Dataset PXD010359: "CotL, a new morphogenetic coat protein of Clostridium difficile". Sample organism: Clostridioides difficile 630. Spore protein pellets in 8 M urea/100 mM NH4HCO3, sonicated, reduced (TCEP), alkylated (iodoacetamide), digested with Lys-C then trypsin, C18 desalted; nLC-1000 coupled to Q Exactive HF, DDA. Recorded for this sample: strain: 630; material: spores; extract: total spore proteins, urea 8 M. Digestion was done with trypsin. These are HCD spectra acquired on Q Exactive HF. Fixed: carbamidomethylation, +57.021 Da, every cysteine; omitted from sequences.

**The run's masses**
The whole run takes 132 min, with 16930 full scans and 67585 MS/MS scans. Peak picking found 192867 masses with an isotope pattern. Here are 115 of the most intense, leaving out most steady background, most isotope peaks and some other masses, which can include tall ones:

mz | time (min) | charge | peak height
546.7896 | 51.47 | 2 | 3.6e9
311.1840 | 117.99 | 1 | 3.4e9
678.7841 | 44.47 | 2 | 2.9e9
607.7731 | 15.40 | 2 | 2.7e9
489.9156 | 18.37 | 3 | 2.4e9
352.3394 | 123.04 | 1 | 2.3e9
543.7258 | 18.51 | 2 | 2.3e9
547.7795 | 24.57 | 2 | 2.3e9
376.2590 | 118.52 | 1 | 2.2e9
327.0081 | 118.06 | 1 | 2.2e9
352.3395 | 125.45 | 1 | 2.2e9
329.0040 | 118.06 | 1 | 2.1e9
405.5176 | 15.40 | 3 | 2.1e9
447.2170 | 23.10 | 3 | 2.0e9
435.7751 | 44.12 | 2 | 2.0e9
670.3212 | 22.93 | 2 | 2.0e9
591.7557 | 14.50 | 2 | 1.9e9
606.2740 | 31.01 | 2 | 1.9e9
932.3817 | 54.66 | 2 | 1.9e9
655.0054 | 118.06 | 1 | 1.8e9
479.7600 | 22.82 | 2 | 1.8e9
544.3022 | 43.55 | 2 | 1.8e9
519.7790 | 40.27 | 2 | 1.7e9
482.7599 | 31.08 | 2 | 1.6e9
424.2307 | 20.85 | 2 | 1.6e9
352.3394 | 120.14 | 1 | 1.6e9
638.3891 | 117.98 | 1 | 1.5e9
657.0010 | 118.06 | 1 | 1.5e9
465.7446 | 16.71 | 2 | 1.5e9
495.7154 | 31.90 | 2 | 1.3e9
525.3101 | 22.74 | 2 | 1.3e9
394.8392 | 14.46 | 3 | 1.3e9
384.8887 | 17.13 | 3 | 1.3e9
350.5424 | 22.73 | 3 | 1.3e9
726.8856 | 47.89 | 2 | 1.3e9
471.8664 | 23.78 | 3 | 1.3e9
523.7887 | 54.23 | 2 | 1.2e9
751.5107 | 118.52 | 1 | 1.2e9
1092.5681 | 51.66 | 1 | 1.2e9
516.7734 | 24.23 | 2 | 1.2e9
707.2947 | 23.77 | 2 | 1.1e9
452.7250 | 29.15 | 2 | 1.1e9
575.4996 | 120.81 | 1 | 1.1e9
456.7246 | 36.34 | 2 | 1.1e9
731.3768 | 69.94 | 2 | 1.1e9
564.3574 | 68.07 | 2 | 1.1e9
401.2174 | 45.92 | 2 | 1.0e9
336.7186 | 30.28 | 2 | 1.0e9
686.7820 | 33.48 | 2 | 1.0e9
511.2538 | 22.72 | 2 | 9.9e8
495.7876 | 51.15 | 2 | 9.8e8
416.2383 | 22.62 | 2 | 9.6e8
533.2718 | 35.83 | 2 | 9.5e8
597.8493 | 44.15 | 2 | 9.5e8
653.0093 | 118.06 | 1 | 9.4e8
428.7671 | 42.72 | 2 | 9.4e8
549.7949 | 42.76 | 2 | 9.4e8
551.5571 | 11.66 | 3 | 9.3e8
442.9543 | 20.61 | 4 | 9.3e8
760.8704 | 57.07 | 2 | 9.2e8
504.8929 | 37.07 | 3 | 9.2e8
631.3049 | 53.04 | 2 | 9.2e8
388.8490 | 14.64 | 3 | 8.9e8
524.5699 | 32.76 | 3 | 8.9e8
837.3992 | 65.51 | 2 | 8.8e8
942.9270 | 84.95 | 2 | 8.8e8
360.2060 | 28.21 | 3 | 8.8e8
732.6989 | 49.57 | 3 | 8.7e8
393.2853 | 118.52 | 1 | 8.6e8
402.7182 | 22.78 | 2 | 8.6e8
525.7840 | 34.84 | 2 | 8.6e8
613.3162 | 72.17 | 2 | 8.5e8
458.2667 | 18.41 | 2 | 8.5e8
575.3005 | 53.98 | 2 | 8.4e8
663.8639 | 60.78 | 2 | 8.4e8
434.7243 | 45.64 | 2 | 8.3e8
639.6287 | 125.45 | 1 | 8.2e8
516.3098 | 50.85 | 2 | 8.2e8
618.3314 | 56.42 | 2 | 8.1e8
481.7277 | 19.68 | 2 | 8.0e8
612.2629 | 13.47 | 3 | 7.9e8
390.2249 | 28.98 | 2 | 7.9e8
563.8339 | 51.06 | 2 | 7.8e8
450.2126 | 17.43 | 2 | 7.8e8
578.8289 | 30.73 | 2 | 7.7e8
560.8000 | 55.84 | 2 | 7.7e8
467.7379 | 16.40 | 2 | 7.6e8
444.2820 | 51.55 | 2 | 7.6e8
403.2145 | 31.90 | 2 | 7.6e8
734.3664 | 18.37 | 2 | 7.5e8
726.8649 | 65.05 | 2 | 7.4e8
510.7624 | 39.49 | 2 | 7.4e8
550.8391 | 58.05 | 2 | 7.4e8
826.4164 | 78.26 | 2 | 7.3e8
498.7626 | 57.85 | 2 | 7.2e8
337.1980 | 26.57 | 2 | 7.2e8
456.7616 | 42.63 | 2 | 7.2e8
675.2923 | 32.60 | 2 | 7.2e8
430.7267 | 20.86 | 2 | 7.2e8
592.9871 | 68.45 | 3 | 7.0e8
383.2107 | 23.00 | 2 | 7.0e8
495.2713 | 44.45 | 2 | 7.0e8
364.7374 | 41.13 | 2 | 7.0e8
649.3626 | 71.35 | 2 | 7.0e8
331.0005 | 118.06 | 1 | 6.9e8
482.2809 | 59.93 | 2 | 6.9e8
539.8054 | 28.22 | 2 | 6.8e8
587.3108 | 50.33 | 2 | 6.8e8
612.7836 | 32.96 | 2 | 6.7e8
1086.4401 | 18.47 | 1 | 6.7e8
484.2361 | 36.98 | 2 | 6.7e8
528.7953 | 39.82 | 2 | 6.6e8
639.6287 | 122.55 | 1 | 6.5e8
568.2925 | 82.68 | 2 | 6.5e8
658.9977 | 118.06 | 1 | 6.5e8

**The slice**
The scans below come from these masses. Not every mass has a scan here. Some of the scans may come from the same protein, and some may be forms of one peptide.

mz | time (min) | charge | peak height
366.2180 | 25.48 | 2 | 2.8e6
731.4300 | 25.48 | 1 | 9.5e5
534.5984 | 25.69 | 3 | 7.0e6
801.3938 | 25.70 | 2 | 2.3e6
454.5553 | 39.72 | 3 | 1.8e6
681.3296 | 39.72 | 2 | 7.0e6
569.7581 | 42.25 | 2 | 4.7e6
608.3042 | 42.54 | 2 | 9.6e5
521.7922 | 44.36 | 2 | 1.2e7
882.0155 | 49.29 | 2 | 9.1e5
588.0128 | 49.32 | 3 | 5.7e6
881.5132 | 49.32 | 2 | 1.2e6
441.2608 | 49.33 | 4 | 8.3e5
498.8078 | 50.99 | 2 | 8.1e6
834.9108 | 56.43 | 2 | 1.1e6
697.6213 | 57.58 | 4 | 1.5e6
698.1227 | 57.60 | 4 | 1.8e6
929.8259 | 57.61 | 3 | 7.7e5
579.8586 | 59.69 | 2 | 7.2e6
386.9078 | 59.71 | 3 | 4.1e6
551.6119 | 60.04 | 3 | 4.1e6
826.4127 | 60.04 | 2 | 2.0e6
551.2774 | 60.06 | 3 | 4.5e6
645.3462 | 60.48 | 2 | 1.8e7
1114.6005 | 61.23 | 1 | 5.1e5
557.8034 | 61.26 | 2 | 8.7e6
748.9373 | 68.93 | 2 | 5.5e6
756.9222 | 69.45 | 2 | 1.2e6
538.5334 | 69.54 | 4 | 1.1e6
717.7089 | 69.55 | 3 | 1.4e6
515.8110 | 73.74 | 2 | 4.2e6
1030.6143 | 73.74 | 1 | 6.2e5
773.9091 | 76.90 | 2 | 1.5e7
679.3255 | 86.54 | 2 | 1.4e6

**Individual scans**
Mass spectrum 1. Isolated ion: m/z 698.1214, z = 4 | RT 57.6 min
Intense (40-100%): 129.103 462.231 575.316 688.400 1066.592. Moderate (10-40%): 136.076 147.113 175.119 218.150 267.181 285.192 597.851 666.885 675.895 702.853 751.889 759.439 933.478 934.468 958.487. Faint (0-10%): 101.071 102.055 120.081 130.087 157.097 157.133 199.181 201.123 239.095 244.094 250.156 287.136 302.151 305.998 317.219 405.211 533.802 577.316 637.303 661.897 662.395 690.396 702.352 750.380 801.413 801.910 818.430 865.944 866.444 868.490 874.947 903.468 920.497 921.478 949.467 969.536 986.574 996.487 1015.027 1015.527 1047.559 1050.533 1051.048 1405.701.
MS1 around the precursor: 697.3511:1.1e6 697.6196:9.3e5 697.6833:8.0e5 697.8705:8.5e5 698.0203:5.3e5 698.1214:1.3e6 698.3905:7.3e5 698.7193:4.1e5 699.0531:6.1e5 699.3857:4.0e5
Likeliest peptide: FKQQTQEEQKQVVEAGGLAIIGTER picked at isotope +2 (prob. 0.98)
From: Protein translocase subunit SecA 1 (secA1, Q18CN0)
Assigned peaks:
immonium Q 101.071
immonium E 102.055
immonium F 120.081
y_1 175.119
y_2-NH3 287.136
y_3 405.211
y_4 462.231
y_5 575.316
y_6 688.400
b_11^2+ 702.352
b_11^2+ isotope 702.853
b_12^2+ 751.889
y_7 759.439
b_13^2+ 801.413
b_13^2+ isotope 801.910
b_14^2+ 865.944
b_14^2+ isotope 866.444
b_17-H2O^2+ 949.467
b_17^2+ 958.487
y_10-NH3 969.536
y_10 986.574
b_18^2+ 1015.027
b_18^2+ isotope 1015.527
b_19^2+ 1050.533

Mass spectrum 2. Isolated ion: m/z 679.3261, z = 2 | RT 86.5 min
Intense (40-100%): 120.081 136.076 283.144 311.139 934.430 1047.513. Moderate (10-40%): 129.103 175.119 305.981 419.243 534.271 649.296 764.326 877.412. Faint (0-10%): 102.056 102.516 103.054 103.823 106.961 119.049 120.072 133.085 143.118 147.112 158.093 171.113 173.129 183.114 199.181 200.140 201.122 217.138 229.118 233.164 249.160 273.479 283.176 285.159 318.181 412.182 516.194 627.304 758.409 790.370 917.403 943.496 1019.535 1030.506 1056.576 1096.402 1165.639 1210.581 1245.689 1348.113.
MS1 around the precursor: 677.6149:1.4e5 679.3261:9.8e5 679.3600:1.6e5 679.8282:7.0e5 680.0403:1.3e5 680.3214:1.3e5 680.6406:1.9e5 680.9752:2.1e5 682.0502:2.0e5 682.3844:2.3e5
Likeliest peptide: FYIGLDDDLMR (prob. 0.99)
From: Protein translocase subunit SecA 1 (secA1, Q18CN0)
Assigned peaks:
immonium F 120.081
immonium Y 136.076
int. IG-CO 143.118
y_1-NH3 158.093
int. IG 171.113
y_1 175.119
int. LD-CO 201.122
int. LD 229.118
a_2 283.144
b_2 311.139
y_3 419.243
y_4 534.271
y_5 649.296
y_6 764.326
y_7 877.412
y_8-NH3 917.403
y_8 934.430
y_9 1047.513
y_10 1210.581

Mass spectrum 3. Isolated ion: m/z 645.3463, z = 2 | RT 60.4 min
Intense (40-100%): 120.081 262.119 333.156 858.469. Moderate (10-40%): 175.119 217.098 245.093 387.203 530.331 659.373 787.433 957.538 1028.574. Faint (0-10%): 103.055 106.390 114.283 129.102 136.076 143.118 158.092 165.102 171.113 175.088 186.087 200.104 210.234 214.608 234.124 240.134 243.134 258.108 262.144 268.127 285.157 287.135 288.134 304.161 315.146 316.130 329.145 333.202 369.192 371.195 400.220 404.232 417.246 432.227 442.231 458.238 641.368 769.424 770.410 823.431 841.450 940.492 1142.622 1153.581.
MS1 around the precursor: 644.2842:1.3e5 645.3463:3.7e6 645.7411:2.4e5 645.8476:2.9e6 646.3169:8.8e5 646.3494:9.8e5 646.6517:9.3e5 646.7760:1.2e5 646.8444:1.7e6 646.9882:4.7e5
Likeliest peptide: FNAVAQEIIER (prob. 0.99)
From: Protein translocase subunit SecA 1 (secA1, Q18CN0)
Assigned peaks:
immonium F 120.081
int. AV-CO 143.118
y_1-NH3 158.092
int. AV 171.113
y_1 175.119
int. NA 186.087
int. AQ 200.104
a_2 234.124
int. EI 243.134
b_2-NH3 245.093
int. QE 258.108
b_2 262.119
int. NAV 285.157
y_2-NH3 287.135
y_2 304.161
b_3-H2O 315.146
b_3-NH3 316.130
int. AQE 329.145
b_3 333.156
int. QEI 371.195
y_3-NH3 400.220
a_4 404.232
y_3 417.246
b_4 432.227
int. AQEI 442.231
y_4 530.331
y_5-H2O 641.368
y_5 659.373
y_6-H2O 769.424
y_6-NH3 770.410
y_6 787.433
y_7-NH3 841.450
y_7 858.469
y_8 957.538
y_9 1028.574
y_10 1142.622

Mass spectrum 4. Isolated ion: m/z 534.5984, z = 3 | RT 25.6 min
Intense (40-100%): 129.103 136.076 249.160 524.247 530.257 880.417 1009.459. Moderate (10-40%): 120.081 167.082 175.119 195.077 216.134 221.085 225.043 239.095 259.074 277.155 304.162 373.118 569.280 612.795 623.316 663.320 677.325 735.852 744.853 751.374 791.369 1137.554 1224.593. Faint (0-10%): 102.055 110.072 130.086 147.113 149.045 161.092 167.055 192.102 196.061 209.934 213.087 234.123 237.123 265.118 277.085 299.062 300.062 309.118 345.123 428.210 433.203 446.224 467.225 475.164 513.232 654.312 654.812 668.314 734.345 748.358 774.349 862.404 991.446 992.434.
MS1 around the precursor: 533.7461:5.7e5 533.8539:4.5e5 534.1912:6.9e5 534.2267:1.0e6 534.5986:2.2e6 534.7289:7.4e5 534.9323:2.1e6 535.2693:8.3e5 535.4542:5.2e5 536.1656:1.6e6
Likeliest peptide: IYTSKEEQVGYER (prob. 0.99)
From: Protein translocase subunit SecA 1 (secA1, Q18CN0)
Assigned peaks:
immonium E 102.055
immonium Y 136.076
y_1 175.119
int. SK 216.134
int. YT-CO 237.123
a_2 249.160
int. YT 265.118
b_2 277.155
y_2 304.162
int. TSKE 446.224
y_3 467.225
y_4 524.247
y_9^2+ 569.280
y_10^2+ 612.795
y_5 623.316
y_11-H2O^2+ 654.312
y_11-NH3^2+ 654.812
y_11^2+ 663.320
y_6-NH3 734.345
y_12-H2O^2+ 735.852
y_12^2+ 744.853
y_6 751.374
y_7-H2O 862.404
y_7 880.417
y_8-H2O 991.446
y_8-NH3 992.434
y_8 1009.459
y_9 1137.554
y_10 1224.593

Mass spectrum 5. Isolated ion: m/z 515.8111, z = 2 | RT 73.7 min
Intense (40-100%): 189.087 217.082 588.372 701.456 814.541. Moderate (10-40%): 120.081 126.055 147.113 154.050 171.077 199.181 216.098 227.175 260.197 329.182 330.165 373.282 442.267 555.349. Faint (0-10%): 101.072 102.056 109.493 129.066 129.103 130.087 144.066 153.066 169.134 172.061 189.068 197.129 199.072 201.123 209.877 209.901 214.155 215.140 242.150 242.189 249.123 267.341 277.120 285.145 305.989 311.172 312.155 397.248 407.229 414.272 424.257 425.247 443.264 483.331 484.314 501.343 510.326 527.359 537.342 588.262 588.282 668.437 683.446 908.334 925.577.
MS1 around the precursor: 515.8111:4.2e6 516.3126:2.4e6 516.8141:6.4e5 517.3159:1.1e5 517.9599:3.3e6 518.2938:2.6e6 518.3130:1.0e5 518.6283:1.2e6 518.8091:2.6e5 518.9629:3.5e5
Likeliest peptide: SELLSQILK (prob. 0.99)
From: Protein translocase subunit SecA 1 (secA1, Q18CN0)
Assigned peaks:
immonium Q 101.072
immonium E 102.056
y_1-H2O 129.103
y_1-NH3 130.087
y_1 147.113
a_2 189.087
b_2-H2O 199.072
int. LL-CO 199.181
int. LS 201.123
int. QI-CO 214.155
int. SQ 216.098
b_2 217.082
int. LL 227.175
int. QI 242.150
y_2-H2O 242.189
y_2 260.197
int. LSQ-H2O 311.172
b_3-H2O 312.155
int. LSQ 329.182
b_3 330.165
y_3 373.282
int. LLSQ 442.267
y_4-H2O 483.331
y_4-NH3 484.314
y_4 501.343
y_5 588.372
y_6-H2O 683.446
y_6 701.456
y_7 814.541
y_8-H2O 925.577

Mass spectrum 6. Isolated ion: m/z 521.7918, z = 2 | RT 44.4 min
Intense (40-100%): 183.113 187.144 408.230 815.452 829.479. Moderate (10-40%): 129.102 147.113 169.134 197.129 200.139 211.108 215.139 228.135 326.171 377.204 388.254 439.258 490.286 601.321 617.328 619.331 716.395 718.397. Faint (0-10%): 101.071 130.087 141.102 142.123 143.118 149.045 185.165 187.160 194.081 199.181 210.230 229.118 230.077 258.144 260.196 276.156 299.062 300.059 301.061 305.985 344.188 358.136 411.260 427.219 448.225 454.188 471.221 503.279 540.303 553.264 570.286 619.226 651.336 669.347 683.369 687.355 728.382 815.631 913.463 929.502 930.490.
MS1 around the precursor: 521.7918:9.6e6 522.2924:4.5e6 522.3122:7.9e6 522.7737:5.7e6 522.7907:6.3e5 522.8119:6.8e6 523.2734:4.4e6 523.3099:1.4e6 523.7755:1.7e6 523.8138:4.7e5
Likeliest peptide: LNPVEITEK (prob. 0.99)
From: Protein translocase subunit SecA 1 (secA1, Q18CN0)
Assigned peaks:
y_1-H2O 129.102
y_1-NH3 130.087
y_1 147.113
a_2 200.139
b_2-NH3 211.108
b_2 228.135
y_2-H2O 258.144
y_2 276.156
int. PVE 326.171
y_3 377.204
y_7^2+ 408.230
int. PVEI 439.258
y_4 490.286
int. PVEIT 540.303
y_5-H2O 601.321
y_5 619.331
int. PVEITE 669.347
y_6 718.397
y_7 815.452
y_8 929.502

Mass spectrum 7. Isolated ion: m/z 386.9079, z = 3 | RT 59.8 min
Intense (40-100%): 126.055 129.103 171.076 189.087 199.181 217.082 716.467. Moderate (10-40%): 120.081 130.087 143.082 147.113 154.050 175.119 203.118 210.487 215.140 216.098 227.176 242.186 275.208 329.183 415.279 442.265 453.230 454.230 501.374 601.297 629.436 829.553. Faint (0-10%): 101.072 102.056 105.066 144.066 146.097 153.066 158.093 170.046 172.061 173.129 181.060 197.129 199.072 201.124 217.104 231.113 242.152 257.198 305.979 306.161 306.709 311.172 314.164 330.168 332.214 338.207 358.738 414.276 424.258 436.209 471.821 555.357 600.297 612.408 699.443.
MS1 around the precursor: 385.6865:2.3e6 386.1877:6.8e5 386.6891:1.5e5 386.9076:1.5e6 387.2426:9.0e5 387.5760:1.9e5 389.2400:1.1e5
Compared with scan 5, the neutral mass is about 128.09 Da heavier. Recurring here: that scan's b_2, b_3 and y_1. Shifted by that mass: that scan's y_3 to 501.374 (y_4 here), y_4 to 629.436 (y_5 here), y_5 to 716.467 (y_6 here), y_6 to 829.553 (y_7 here).
Likeliest peptide: SELLSQILKK (prob. 0.99)
From: Protein translocase subunit SecA 1 (secA1, Q18CN0)
Assigned peaks:
immonium Q 101.072
immonium E 102.056
y_1-H2O 129.103
y_1-NH3 130.087
y_1 147.113
a_2 189.087
b_2-H2O 199.072
b_2 217.082
y_2-H2O 257.198
y_2 275.208
y_5-NH3^2+ 306.709
int. LSQ-H2O 311.172
int. LSQ 329.183
b_3 330.168
y_6^2+ 358.738
y_7^2+ 415.279
int. LLSQ 442.265
y_8^2+ 471.821
y_4 501.374
y_5-NH3 612.408
y_5 629.436
y_6-NH3 699.443
y_6 716.467
y_7 829.553

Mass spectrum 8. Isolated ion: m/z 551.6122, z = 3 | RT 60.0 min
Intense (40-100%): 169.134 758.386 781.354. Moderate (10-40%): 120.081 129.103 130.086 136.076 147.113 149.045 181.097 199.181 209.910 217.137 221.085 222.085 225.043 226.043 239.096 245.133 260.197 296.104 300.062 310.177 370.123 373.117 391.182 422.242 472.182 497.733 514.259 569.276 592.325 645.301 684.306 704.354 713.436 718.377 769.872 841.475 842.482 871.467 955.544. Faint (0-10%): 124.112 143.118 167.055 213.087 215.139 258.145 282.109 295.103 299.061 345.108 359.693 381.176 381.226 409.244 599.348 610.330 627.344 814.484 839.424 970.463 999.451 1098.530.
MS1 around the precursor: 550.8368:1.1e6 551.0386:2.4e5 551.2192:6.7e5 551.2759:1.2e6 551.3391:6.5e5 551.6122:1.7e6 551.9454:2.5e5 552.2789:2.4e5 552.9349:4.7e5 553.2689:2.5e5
Likeliest peptide: LMIREDLPDCVYK picked at isotope +1 (prob. 0.99)
From: Protein translocase subunit SecA 1 (secA1, Q18CN0)
Assigned peaks:
y_1-H2O 129.103
y_1-NH3 130.086
immonium Y 136.076
y_1 147.113
a_2 217.137
b_2 245.133
y_2 310.177
int. PDC 373.117
y_6^2+ 391.182
y_3 409.244
int. IRED 514.259
y_4 569.276
y_5 684.306
y_11^2+ 704.354
b_6 758.386
y_12^2+ 769.872
y_6 781.354
b_7 871.467

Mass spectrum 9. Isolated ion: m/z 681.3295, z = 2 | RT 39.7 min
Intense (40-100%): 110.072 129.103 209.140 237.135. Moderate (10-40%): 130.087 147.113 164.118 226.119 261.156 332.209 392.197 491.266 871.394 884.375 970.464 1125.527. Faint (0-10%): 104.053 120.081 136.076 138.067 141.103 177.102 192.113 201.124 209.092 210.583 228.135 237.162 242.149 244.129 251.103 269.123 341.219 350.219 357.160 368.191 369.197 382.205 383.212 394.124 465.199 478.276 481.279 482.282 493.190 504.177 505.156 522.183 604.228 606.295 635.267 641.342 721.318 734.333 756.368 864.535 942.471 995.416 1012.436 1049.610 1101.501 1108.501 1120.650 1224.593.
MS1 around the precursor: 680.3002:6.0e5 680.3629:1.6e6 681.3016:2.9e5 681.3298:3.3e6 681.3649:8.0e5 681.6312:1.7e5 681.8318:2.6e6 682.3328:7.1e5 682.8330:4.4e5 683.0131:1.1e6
Likeliest peptide: HVLQYDDVMNK (prob. 0.99)
From: Protein translocase subunit SecA 1 (secA1, Q18CN0)
Assigned peaks:
immonium M 104.053
immonium H 110.072
y_1-H2O 129.103
y_1-NH3 130.087
immonium Y 136.076
y_1 147.113
a_2 209.140
b_2 237.135
int. LQ 242.149
y_2-NH3 244.129
y_2 261.156
b_3-H2O 332.209
int. VLQ 341.219
b_3 350.219
y_3 392.197
int. YDD 394.124
b_4 478.276
y_4 491.266
int. YDDV 493.190
int. QYDD 522.183
y_5 606.295
b_5 641.342
y_6 721.318
b_6 756.368
b_7 871.394
y_7 884.375
a_8 942.471
b_8 970.464
y_8-NH3 995.416
y_8 1012.436
b_9 1101.501
y_9-NH3 1108.501
y_9 1125.527
y_10 1224.593

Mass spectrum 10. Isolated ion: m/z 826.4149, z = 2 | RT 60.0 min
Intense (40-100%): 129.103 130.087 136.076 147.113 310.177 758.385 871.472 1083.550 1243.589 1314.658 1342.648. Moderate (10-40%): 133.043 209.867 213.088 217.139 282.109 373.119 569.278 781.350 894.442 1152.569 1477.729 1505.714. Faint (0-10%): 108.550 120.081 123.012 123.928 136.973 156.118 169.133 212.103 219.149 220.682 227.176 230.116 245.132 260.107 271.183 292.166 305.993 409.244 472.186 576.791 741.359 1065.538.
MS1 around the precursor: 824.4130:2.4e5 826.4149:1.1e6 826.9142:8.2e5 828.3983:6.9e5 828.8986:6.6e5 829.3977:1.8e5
Likeliest peptide: LMIREDLPDCVYK (prob. 0.99)
From: Protein translocase subunit SecA 1 (secA1, Q18CN0)
Assigned peaks:
y_1-H2O 129.103
y_1-NH3 130.087
immonium C(cam) 133.043
immonium Y 136.076
y_1 147.113
int. PD 213.088
a_2 217.139
b_2 245.132
int. CV 260.107
y_2-H2O 292.166
y_2 310.177
int. PDC 373.119
y_3 409.244
int. PDCV 472.186
y_4 569.278
b_6-NH3 741.359
b_6 758.385
y_6 781.350
b_7 871.472
y_7 894.442
b_9-H2O 1065.538
b_9 1083.550
b_10 1243.589
a_11 1314.658
b_11 1342.648
b_12 1505.714

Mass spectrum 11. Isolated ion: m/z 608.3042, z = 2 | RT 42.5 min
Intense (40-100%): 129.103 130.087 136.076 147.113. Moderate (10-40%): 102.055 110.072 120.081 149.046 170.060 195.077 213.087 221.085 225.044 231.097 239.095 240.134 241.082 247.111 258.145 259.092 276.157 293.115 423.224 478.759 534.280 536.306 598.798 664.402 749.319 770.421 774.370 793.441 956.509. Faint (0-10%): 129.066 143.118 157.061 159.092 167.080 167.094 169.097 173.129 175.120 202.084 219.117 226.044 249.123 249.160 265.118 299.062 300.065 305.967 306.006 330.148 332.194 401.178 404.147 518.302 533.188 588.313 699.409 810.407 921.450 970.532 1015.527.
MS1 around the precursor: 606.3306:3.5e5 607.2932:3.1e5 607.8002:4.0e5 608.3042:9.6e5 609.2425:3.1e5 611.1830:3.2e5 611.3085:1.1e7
Likeliest peptide: EEYEKLFEK picked at isotope +1 (prob. 0.99)
From: Protein translocase subunit SecA 1 (secA1, Q18CN0)
Assigned peaks:
a_1 102.055
immonium F 120.081
y_1-H2O 129.103
y_1-NH3 130.087
immonium Y 136.076
y_1 147.113
a_2 231.097
b_2-H2O 241.082
y_2-H2O 258.145
b_2 259.092
int. EY-CO 265.118
y_2 276.157
int. EY 293.115
b_3-H2O 404.147
y_3 423.224
y_7^2+ 478.759
y_4-H2O 518.302
b_4-H2O 533.188
y_8-H2O^2+ 534.280
y_4 536.306
p-H2O^2+ 598.798
y_5 664.402
b_6-H2O 774.370
y_6 793.441
y_7 956.509

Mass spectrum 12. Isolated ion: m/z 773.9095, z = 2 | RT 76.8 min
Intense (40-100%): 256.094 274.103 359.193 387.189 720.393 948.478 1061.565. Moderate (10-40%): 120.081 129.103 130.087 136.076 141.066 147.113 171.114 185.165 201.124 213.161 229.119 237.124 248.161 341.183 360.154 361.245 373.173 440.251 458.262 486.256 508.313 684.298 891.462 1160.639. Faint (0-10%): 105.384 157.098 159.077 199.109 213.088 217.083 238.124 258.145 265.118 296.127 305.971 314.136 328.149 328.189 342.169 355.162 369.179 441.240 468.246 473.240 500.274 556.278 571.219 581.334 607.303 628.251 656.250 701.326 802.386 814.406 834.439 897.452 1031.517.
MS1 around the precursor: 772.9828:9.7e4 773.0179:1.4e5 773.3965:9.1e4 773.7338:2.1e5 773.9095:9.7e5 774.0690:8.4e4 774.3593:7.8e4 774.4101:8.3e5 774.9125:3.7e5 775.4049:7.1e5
Likeliest peptide: GTDIVLGGNPDFLTK (prob. 0.99)
From: Protein translocase subunit SecA 1 (secA1, Q18CN0)
Assigned peaks:
immonium F 120.081
y_1-H2O 129.103
y_1-NH3 130.087
b_2-H2O 141.066
y_1 147.113
b_2 159.077
int. LG 171.114
int. IV-CO 185.165
int. DI-CO 201.124
int. PD 213.088
int. IV 213.161
int. TD 217.083
int. DI 229.119
y_2 248.161
b_3-H2O 256.094
b_3 274.103
int. DIV 328.189
a_4 359.193
int. PDF 360.154
y_3 361.245
b_4-H2O 369.179
b_4 387.189
a_5 458.262
b_5-H2O 468.246
int. PDFL 473.240
b_5 486.256
y_4 508.313
b_6-H2O 581.334
y_6 720.393
y_7 834.439
y_8 891.462
y_9 948.478
y_10 1061.565
y_11 1160.639

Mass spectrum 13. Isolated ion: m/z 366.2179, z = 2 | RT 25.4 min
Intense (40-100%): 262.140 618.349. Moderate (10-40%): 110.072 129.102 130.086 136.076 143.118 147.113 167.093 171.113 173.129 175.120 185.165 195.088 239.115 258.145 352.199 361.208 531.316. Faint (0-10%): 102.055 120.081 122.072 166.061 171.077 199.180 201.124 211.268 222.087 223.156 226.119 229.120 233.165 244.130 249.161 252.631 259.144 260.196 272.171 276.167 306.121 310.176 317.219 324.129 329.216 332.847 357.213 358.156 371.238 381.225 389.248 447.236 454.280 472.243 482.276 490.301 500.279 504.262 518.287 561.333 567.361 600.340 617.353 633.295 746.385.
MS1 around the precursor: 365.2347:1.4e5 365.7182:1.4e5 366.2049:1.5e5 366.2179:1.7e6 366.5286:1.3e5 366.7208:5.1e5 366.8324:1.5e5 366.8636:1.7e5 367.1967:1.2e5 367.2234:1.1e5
Likeliest peptide: ISGIVDK (prob. 0.95)
From: Protein translocase subunit SecA 1 (secA1, Q18CN0)
Assigned peaks:
y_1-H2O 129.102
y_1-NH3 130.086
int. GI-CO 143.118
y_1 147.113
int. GI 171.113
a_2 173.129
b_2 201.124
y_2-H2O 244.130
b_3 258.145
y_2 262.140
p-H2O^2+ 357.213
y_3 361.208
y_5 531.316
y_6-H2O 600.340
y_6 618.349

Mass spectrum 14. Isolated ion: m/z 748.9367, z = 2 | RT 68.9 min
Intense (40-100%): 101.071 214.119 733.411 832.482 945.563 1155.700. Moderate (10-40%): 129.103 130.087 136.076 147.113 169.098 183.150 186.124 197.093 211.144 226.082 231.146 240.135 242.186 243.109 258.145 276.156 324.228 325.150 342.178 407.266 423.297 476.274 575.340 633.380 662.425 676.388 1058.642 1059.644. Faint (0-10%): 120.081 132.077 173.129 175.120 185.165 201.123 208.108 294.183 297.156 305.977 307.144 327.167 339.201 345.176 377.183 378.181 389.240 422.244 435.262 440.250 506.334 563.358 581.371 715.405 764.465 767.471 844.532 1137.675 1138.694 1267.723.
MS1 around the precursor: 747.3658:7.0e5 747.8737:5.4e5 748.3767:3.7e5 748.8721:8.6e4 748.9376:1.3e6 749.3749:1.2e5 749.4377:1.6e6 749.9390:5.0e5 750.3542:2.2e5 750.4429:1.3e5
Likeliest peptide: VNQPILVGTVSIEK (prob. 0.99)
From: Protein translocase subunit SecA 1 (secA1, Q18CN0)
Assigned peaks:
immonium Q 101.071
y_1-H2O 129.103
y_1-NH3 130.087
y_1 147.113
int. TV-CO 173.129
int. PI-CO 183.150
a_2 186.124
b_2-NH3 197.093
int. TV 201.123
int. PI 211.144
b_2 214.119
int. NQ 243.109
y_2-H2O 258.145
y_2 276.156
int. PIL 324.228
b_3-NH3 325.150
int. QPI 339.201
b_3 342.178
int. GTVS 345.176
y_3 389.240
int. PILV 423.297
y_4 476.274
y_5 575.340
y_12-H2O^2+ 633.380
y_6 676.388
y_7-H2O 715.405
y_7 733.411
b_7 764.465
y_8 832.482
y_9 945.563
y_10 1058.642
y_10 isotope 1059.644
y_11 1155.700

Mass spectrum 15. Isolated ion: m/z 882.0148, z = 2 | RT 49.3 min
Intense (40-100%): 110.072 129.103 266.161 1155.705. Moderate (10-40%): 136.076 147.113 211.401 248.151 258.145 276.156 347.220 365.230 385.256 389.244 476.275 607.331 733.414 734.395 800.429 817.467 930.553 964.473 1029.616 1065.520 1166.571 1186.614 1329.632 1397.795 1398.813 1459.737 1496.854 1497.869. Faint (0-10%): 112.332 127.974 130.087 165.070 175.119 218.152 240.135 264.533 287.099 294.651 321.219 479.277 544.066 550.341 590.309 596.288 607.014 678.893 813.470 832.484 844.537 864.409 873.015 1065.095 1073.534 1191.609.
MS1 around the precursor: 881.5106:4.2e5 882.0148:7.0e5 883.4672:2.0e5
Likeliest peptide: HKVNQPILVGTVSIEK picked at isotope +1 (prob. 0.99)
From: Protein translocase subunit SecA 1 (secA1, Q18CN0)
Assigned peaks:
immonium H 110.072
y_1-H2O 129.103
y_1-NH3 130.087
y_1 147.113
b_2-H2O 248.151
y_2-H2O 258.145
b_2 266.161
y_2 276.156
b_3-H2O 347.220
b_3 365.230
y_3 389.244
y_4 476.275
b_4 479.277
b_5-NH3 590.309
b_5 607.331
b_13-NH3^2+ 678.893
y_7 733.414
b_7-NH3 800.429
b_7 817.467
y_8 832.484
p-NH3^2+ 873.015
b_8 930.553
b_9 1029.616
y_11 1155.705
y_13 1397.795
y_14 1496.854
y_14 isotope 1497.869

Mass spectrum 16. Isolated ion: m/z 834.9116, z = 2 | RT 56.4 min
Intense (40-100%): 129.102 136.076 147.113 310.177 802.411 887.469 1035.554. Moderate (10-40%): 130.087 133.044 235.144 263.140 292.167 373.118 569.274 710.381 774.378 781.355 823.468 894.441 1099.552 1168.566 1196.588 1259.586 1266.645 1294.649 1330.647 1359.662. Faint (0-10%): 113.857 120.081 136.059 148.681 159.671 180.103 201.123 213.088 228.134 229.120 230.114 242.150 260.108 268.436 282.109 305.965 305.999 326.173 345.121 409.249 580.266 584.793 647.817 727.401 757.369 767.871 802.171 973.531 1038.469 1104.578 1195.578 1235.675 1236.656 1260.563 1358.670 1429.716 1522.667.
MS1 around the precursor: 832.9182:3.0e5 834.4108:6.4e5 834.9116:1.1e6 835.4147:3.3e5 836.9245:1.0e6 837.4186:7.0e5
Likeliest peptide: LM[Oxidation]IREDLPDCVYK picked at isotope +1 (prob. 0.99)
From: Protein translocase subunit SecA 1 (secA1, Q18CN0)
Assigned peaks:
y_1-H2O 129.102
y_1-NH3 130.087
immonium C(cam) 133.044
immonium Y 136.076
y_1 147.113
int. DL-CO 201.123
int. PD 213.088
int. DL 229.120
int. VY-CO 235.144
int. CV 260.108
int. VY 263.140
y_2-H2O 292.167
y_2 310.177
int. DLP 326.173
int. PDC 373.118
y_3 409.249
y_4 569.274
y_10^2+ 647.817
b_6-CH4SO 710.381
b_6-NH3 757.369
b_6 774.378
y_6 781.355
p-CH4SO^2+ 802.411
b_7-CH4SO 823.468
b_7 887.469
y_7 894.441
b_9-CH4SO 1035.554
b_9 1099.552
b_10-CH4SO 1195.578
b_10-CH4SO isotope 1196.588
b_10 1259.586
b_11-CH4SO 1294.649
a_11 1330.647
b_11 1358.670
b_11 isotope 1359.662

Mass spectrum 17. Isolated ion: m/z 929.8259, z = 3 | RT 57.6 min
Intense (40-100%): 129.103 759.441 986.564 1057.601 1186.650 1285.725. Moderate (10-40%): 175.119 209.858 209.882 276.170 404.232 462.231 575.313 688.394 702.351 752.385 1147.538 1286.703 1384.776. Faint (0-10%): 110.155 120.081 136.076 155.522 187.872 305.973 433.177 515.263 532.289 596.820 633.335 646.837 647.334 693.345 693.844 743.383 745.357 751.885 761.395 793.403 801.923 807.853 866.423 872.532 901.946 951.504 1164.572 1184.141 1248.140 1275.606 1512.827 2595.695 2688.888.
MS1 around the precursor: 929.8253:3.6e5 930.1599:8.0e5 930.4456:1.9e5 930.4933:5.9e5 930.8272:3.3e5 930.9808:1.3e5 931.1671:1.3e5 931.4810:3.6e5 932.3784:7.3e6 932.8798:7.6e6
Likeliest peptide: FKQQTQEEQKQVVEAGGLAIIGTER (prob. 0.99)
From: Protein translocase subunit SecA 1 (secA1, Q18CN0)
Assigned peaks:
immonium F 120.081
y_1 175.119
b_2 276.170
b_3 404.232
y_4 462.231
b_4-NH3 515.263
b_4 532.289
y_5 575.313
b_5 633.335
y_6 688.394
b_11-H2O^2+ 693.345
b_11-NH3^2+ 693.844
b_11^2+ 702.351
b_6-H2O 743.383
b_12^2+ 751.885
b_12^2+ isotope 752.385
y_7 759.441
b_6 761.395
y_8 872.532
y_10 986.564
y_11 1057.601
b_9 1147.538
y_12 1186.650
y_23-NH3^2+ 1248.140
y_13 1285.725
y_14 1384.776
y_15 1512.827

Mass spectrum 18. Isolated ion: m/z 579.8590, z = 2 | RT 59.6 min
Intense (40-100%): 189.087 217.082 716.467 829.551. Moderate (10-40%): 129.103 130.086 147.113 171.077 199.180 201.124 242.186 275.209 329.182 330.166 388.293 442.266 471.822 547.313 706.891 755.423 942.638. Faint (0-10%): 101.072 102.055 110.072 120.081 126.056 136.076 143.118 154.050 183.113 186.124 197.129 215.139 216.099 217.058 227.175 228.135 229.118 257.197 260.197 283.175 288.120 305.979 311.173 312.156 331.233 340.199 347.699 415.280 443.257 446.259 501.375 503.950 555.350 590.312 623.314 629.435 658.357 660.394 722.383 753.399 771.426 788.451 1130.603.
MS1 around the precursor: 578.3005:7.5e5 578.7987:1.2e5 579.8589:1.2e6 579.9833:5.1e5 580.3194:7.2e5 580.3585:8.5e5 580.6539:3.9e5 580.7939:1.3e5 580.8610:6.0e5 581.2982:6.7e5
The same neutral mass as scan 7, at another charge and at about the same time. The peaks in common include that scan's y_1, y_2, y_4, y_5, y_6, y_7, y_7^2+ and y_8^2+.
Likeliest peptide: SELLSQILKK (prob. 0.99)
From: Protein translocase subunit SecA 1 (secA1, Q18CN0)
Assigned peaks:
immonium Q 101.072
immonium E 102.055
y_1-H2O 129.103
y_1-NH3 130.086
y_1 147.113
int. LS-H2O 183.113
a_2 189.087
int. LL-CO 199.180
int. LS 201.124
int. SQ 216.099
b_2 217.082
int. LL 227.175
int. LK 242.186
y_2-H2O 257.197
y_2 275.209
int. LSQ-H2O 311.173
b_3-H2O 312.156
int. LSQ 329.182
b_3 330.166
y_3 388.293
y_7^2+ 415.280
int. LLSQ 442.266
y_8^2+ 471.822
y_4 501.375
y_5 629.435
y_6 716.467
b_7 771.426
y_7 829.551
y_8 942.638

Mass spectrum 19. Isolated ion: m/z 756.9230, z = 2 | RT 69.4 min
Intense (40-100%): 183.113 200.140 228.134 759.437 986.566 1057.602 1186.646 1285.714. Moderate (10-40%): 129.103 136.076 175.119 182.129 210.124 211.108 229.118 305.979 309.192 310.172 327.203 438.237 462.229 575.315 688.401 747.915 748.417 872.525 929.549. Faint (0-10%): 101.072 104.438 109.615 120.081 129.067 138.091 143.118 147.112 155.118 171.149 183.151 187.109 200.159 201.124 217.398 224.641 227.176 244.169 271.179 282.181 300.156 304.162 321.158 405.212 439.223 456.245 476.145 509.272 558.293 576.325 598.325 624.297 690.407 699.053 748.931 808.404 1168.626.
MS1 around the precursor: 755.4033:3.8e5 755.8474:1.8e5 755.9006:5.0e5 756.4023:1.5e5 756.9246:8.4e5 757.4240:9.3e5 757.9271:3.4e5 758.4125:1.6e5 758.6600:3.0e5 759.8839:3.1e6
Compared with scan 17, the neutral mass is about 1274.62 Da lighter. Shared peaks include scan 17's y_5, y_6, y_7, y_8, y_10, y_11, y_12 and y_13.
Likeliest peptide: QVVEAGGLAIIGTER (prob. 0.99)
From: Protein translocase subunit SecA 1 (secA1, Q18CN0)
Assigned peaks:
a_1 101.072
int. AG 129.067
y_1 175.119
a_2 200.140
int. VE-CO 201.124
b_2-H2O 210.124
b_2-NH3 211.108
int. II 227.176
b_2 228.134
int. VE 229.118
int. VEA 300.156
y_2 304.162
b_3-H2O 309.192
b_3 327.203
y_3 405.212
b_4-H2O 438.237
b_4-NH3 439.223
b_4 456.245
y_4 462.229
b_5-H2O 509.272
y_5-NH3 558.293
y_5 575.315
b_7-NH3 624.297
y_6 688.401
p-H2O^2+ 747.915
p-NH3^2+ 748.417
y_7 759.437
y_8 872.525
y_9 929.549
y_10 986.566
y_11 1057.602
y_12-H2O 1168.626
y_12 1186.646
y_13 1285.714

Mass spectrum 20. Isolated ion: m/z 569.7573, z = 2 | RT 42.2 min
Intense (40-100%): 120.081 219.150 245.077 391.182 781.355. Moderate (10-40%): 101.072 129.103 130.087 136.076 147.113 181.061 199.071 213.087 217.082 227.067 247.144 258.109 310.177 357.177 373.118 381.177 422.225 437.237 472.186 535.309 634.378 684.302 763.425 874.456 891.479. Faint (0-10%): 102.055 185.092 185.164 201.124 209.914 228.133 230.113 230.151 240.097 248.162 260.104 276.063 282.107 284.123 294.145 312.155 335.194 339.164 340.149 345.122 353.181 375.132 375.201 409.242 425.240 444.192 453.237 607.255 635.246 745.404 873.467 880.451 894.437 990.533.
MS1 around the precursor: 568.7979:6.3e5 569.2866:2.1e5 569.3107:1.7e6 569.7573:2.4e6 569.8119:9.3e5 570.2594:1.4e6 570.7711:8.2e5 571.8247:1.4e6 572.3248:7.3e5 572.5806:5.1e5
Compared with scan 10, the neutral mass is about 513.32 Da lighter. Recurring here: that scan's y_1, y_2, y_3, y_6 and y_7. Shifted by that mass: scan 10's b_6 to 245.077 (b_2 here).
Likeliest peptide: EDLPDCVYK (prob. 0.99)
From: Protein translocase subunit SecA 1 (secA1, Q18CN0)
Assigned peaks:
a_1 102.055
y_1-H2O 129.103
y_1-NH3 130.087
immonium Y 136.076
y_1 147.113
a_2 217.082
b_2-H2O 227.067
b_2 245.077
y_2 310.177
b_3-H2O 340.149
int. PDC 373.118
int. DCV 375.132
y_6^2+ 391.182
y_3 409.242
int. PDCV 472.186
int. PDCVY 635.246
y_5 684.302
y_6 781.355
y_7 894.437
Likely co-fragmented peptide: FVQEVISSTK, charge 2, m/z 569.31; its peaks: b_2 247.144, y_2 248.162, y_3 335.194, b_3 375.201, y_4 422.225, y_5 535.309, y_6 634.378, y_7 763.425, y_8 891.479

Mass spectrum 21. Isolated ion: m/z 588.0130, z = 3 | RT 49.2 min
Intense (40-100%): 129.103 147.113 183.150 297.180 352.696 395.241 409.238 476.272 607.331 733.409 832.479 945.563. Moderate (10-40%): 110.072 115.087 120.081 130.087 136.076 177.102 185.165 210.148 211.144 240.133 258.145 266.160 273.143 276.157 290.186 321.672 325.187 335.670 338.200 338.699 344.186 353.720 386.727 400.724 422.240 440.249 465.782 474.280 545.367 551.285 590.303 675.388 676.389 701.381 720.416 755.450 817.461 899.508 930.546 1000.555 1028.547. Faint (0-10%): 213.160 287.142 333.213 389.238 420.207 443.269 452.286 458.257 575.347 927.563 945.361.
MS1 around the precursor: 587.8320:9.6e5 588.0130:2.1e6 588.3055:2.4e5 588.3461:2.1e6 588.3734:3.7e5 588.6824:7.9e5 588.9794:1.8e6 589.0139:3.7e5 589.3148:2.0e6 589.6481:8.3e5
Against scan 14, the neutral mass is about 265.16 Da heavier. The peaks in common include that scan's y_1, y_2, y_3, y_4, y_6, y_7, y_8 and y_9. Shifted by that mass: that scan's b_3 to 607.331 (b_5 here).
Likeliest peptide: HKVNQPILVGTVSIEK (prob. 0.99)
From: Protein translocase subunit SecA 1 (secA1, Q18CN0)
Assigned peaks:
immonium H 110.072
y_1-H2O 129.103
y_1-NH3 130.087
y_1 147.113
int. PI-CO 183.150
int. LV-CO 185.165
int. PI 211.144
int. LV 213.160
y_2-H2O 258.145
b_2 266.160
y_2 276.157
y_6^2+ 338.699
b_6-NH3^2+ 344.186
b_6^2+ 352.696
y_3 389.238
b_7-NH3^2+ 400.724
b_7^2+ 409.238
int. QPIL 452.286
y_4-H2O 458.257
b_8^2+ 465.782
y_4 476.272
b_5-NH3 590.303
b_5 607.331
y_6 676.389
y_7 733.409
y_8 832.479
b_8 930.546
y_9 945.563

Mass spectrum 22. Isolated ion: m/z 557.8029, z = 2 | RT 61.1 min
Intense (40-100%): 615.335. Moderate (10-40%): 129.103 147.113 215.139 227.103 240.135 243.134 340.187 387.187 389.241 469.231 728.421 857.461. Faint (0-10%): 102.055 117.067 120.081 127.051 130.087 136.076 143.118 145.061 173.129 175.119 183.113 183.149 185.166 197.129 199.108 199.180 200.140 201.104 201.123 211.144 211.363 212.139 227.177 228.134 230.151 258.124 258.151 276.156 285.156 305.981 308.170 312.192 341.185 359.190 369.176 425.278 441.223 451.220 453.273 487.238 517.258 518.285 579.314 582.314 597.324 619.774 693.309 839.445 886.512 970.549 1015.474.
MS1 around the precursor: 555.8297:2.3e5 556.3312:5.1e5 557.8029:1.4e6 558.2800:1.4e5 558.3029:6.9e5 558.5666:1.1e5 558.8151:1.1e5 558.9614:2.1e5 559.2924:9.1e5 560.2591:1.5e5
Likeliest peptide: GSIEIPEIEK (prob. 0.99)
From: Protein translocase subunit SecA 1 (secA1, Q18CN0)
Assigned peaks:
immonium E 102.055
a_2 117.067
b_2-H2O 127.051
y_1-H2O 129.103
y_1-NH3 130.087
b_2 145.061
y_1 147.113
int. SI-CO 173.129
int. SI-H2O 183.113
int. IP-CO 183.149
int. PE-CO 199.108
int. SI 201.123
int. IP 211.144
int. IE-CO 215.139
int. PE 227.103
a_3 230.151
b_3-H2O 240.135
int. IE 243.134
y_2 276.156
y_5^2+ 308.170
int. EIP 340.187
a_4 359.190
b_4-H2O 369.176
b_4 387.187
y_3 389.241
int. IEIP 453.273
int. EIPE 469.231
y_4 518.285
b_6-H2O 579.314
b_6 597.324
y_5 615.335
y_6 728.421
b_8 839.445
y_7 857.461
y_8 970.549

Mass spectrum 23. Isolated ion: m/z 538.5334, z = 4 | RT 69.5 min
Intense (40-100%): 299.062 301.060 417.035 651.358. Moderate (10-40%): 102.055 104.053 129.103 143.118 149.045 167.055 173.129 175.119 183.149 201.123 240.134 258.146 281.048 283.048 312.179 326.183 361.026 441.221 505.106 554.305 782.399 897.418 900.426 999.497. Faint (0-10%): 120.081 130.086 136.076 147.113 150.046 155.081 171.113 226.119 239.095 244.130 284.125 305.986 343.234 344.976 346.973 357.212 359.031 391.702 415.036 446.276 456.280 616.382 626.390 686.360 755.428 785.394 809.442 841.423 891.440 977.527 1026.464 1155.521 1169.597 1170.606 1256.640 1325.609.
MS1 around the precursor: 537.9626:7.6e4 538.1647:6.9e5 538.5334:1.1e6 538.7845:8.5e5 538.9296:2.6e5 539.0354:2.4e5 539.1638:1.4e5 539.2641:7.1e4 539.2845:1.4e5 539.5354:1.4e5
Likeliest peptide: ISGIVDKIGLEEDMPIEHR (prob. 0.99)
From: Protein translocase subunit SecA 1 (secA1, Q18CN0)
Assigned peaks:
immonium E 102.055
immonium M 104.053
int. GI-CO 143.118
int. GI 171.113
a_2 173.129
y_1 175.119
b_2 201.123
b_3-H2O 240.134
int. DK 244.130
b_3 258.146
y_2 312.179
y_5^2+ 326.183
b_7^2+ 357.212
y_6^2+ 391.702
y_3 441.221
int. IVDK 456.280
y_4 554.305
y_5 651.358
y_6 782.399
y_14^2+ 841.423
y_7 897.418
y_8 1026.464
y_9 1155.521
y_11 1325.609

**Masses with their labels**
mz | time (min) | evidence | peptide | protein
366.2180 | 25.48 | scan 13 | ISGIVDK | secA1
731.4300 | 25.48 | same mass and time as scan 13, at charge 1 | ISGIVDK | secA1
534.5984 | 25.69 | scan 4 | IYTSKEEQVGYER | secA1
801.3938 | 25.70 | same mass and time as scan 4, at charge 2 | IYTSKEEQVGYER | secA1
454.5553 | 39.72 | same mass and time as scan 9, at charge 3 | HVLQYDDVMNK | secA1
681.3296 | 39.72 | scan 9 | HVLQYDDVMNK | secA1
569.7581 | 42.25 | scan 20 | EDLPDCVYK | secA1
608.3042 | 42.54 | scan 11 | EEYEKLFEK picked at isotope +1 | secA1
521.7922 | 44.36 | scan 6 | LNPVEITEK | secA1
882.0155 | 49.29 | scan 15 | HKVNQPILVGTVSIEK picked at isotope +1 | secA1
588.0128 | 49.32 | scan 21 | HKVNQPILVGTVSIEK | secA1
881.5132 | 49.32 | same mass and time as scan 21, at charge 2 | HKVNQPILVGTVSIEK | secA1
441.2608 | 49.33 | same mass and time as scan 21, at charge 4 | HKVNQPILVGTVSIEK | secA1
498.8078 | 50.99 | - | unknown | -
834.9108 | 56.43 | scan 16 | LM[Oxidation]IREDLPDCVYK picked at isotope +1 | secA1
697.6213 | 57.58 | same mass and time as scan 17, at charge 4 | FKQQTQEEQKQVVEAGGLAIIGTER | secA1
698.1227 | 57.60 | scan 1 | FKQQTQEEQKQVVEAGGLAIIGTER picked at isotope +2 | secA1
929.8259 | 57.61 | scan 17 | FKQQTQEEQKQVVEAGGLAIIGTER | secA1
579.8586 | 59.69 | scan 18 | SELLSQILKK | secA1
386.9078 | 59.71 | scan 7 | SELLSQILKK | secA1
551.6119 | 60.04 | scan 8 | LMIREDLPDCVYK picked at isotope +1 | secA1
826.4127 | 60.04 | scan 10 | LMIREDLPDCVYK | secA1
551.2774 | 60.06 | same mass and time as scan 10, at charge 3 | LMIREDLPDCVYK | secA1
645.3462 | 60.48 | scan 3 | FNAVAQEIIER | secA1
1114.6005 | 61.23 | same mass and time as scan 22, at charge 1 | GSIEIPEIEK | secA1
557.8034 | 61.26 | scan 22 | GSIEIPEIEK | secA1
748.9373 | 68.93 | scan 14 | VNQPILVGTVSIEK | secA1
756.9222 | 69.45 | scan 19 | QVVEAGGLAIIGTER | secA1
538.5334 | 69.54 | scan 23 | ISGIVDKIGLEEDMPIEHR | secA1
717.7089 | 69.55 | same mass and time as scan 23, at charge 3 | ISGIVDKIGLEEDMPIEHR | secA1
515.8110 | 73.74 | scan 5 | SELLSQILK | secA1
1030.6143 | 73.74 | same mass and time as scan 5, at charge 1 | SELLSQILK | secA1
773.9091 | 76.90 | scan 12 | GTDIVLGGNPDFLTK | secA1
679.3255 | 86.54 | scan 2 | FYIGLDDDLMR | secA1

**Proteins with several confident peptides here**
- Scans 1, 2, 3, 4, 5, 6, 7, 8, 9, 10, 11, 12, 13, 14, 15, 16, 17, 18, 19, 20, 21, 22 and 23: 18 peptides of Protein translocase subunit SecA 1 (secA1, Q18CN0). These scans cover residues 396-408, 414-450, 489-503, 539-572, 597-607, 614-632, 655-665, 725-743 and 751-763 of its 891 residues.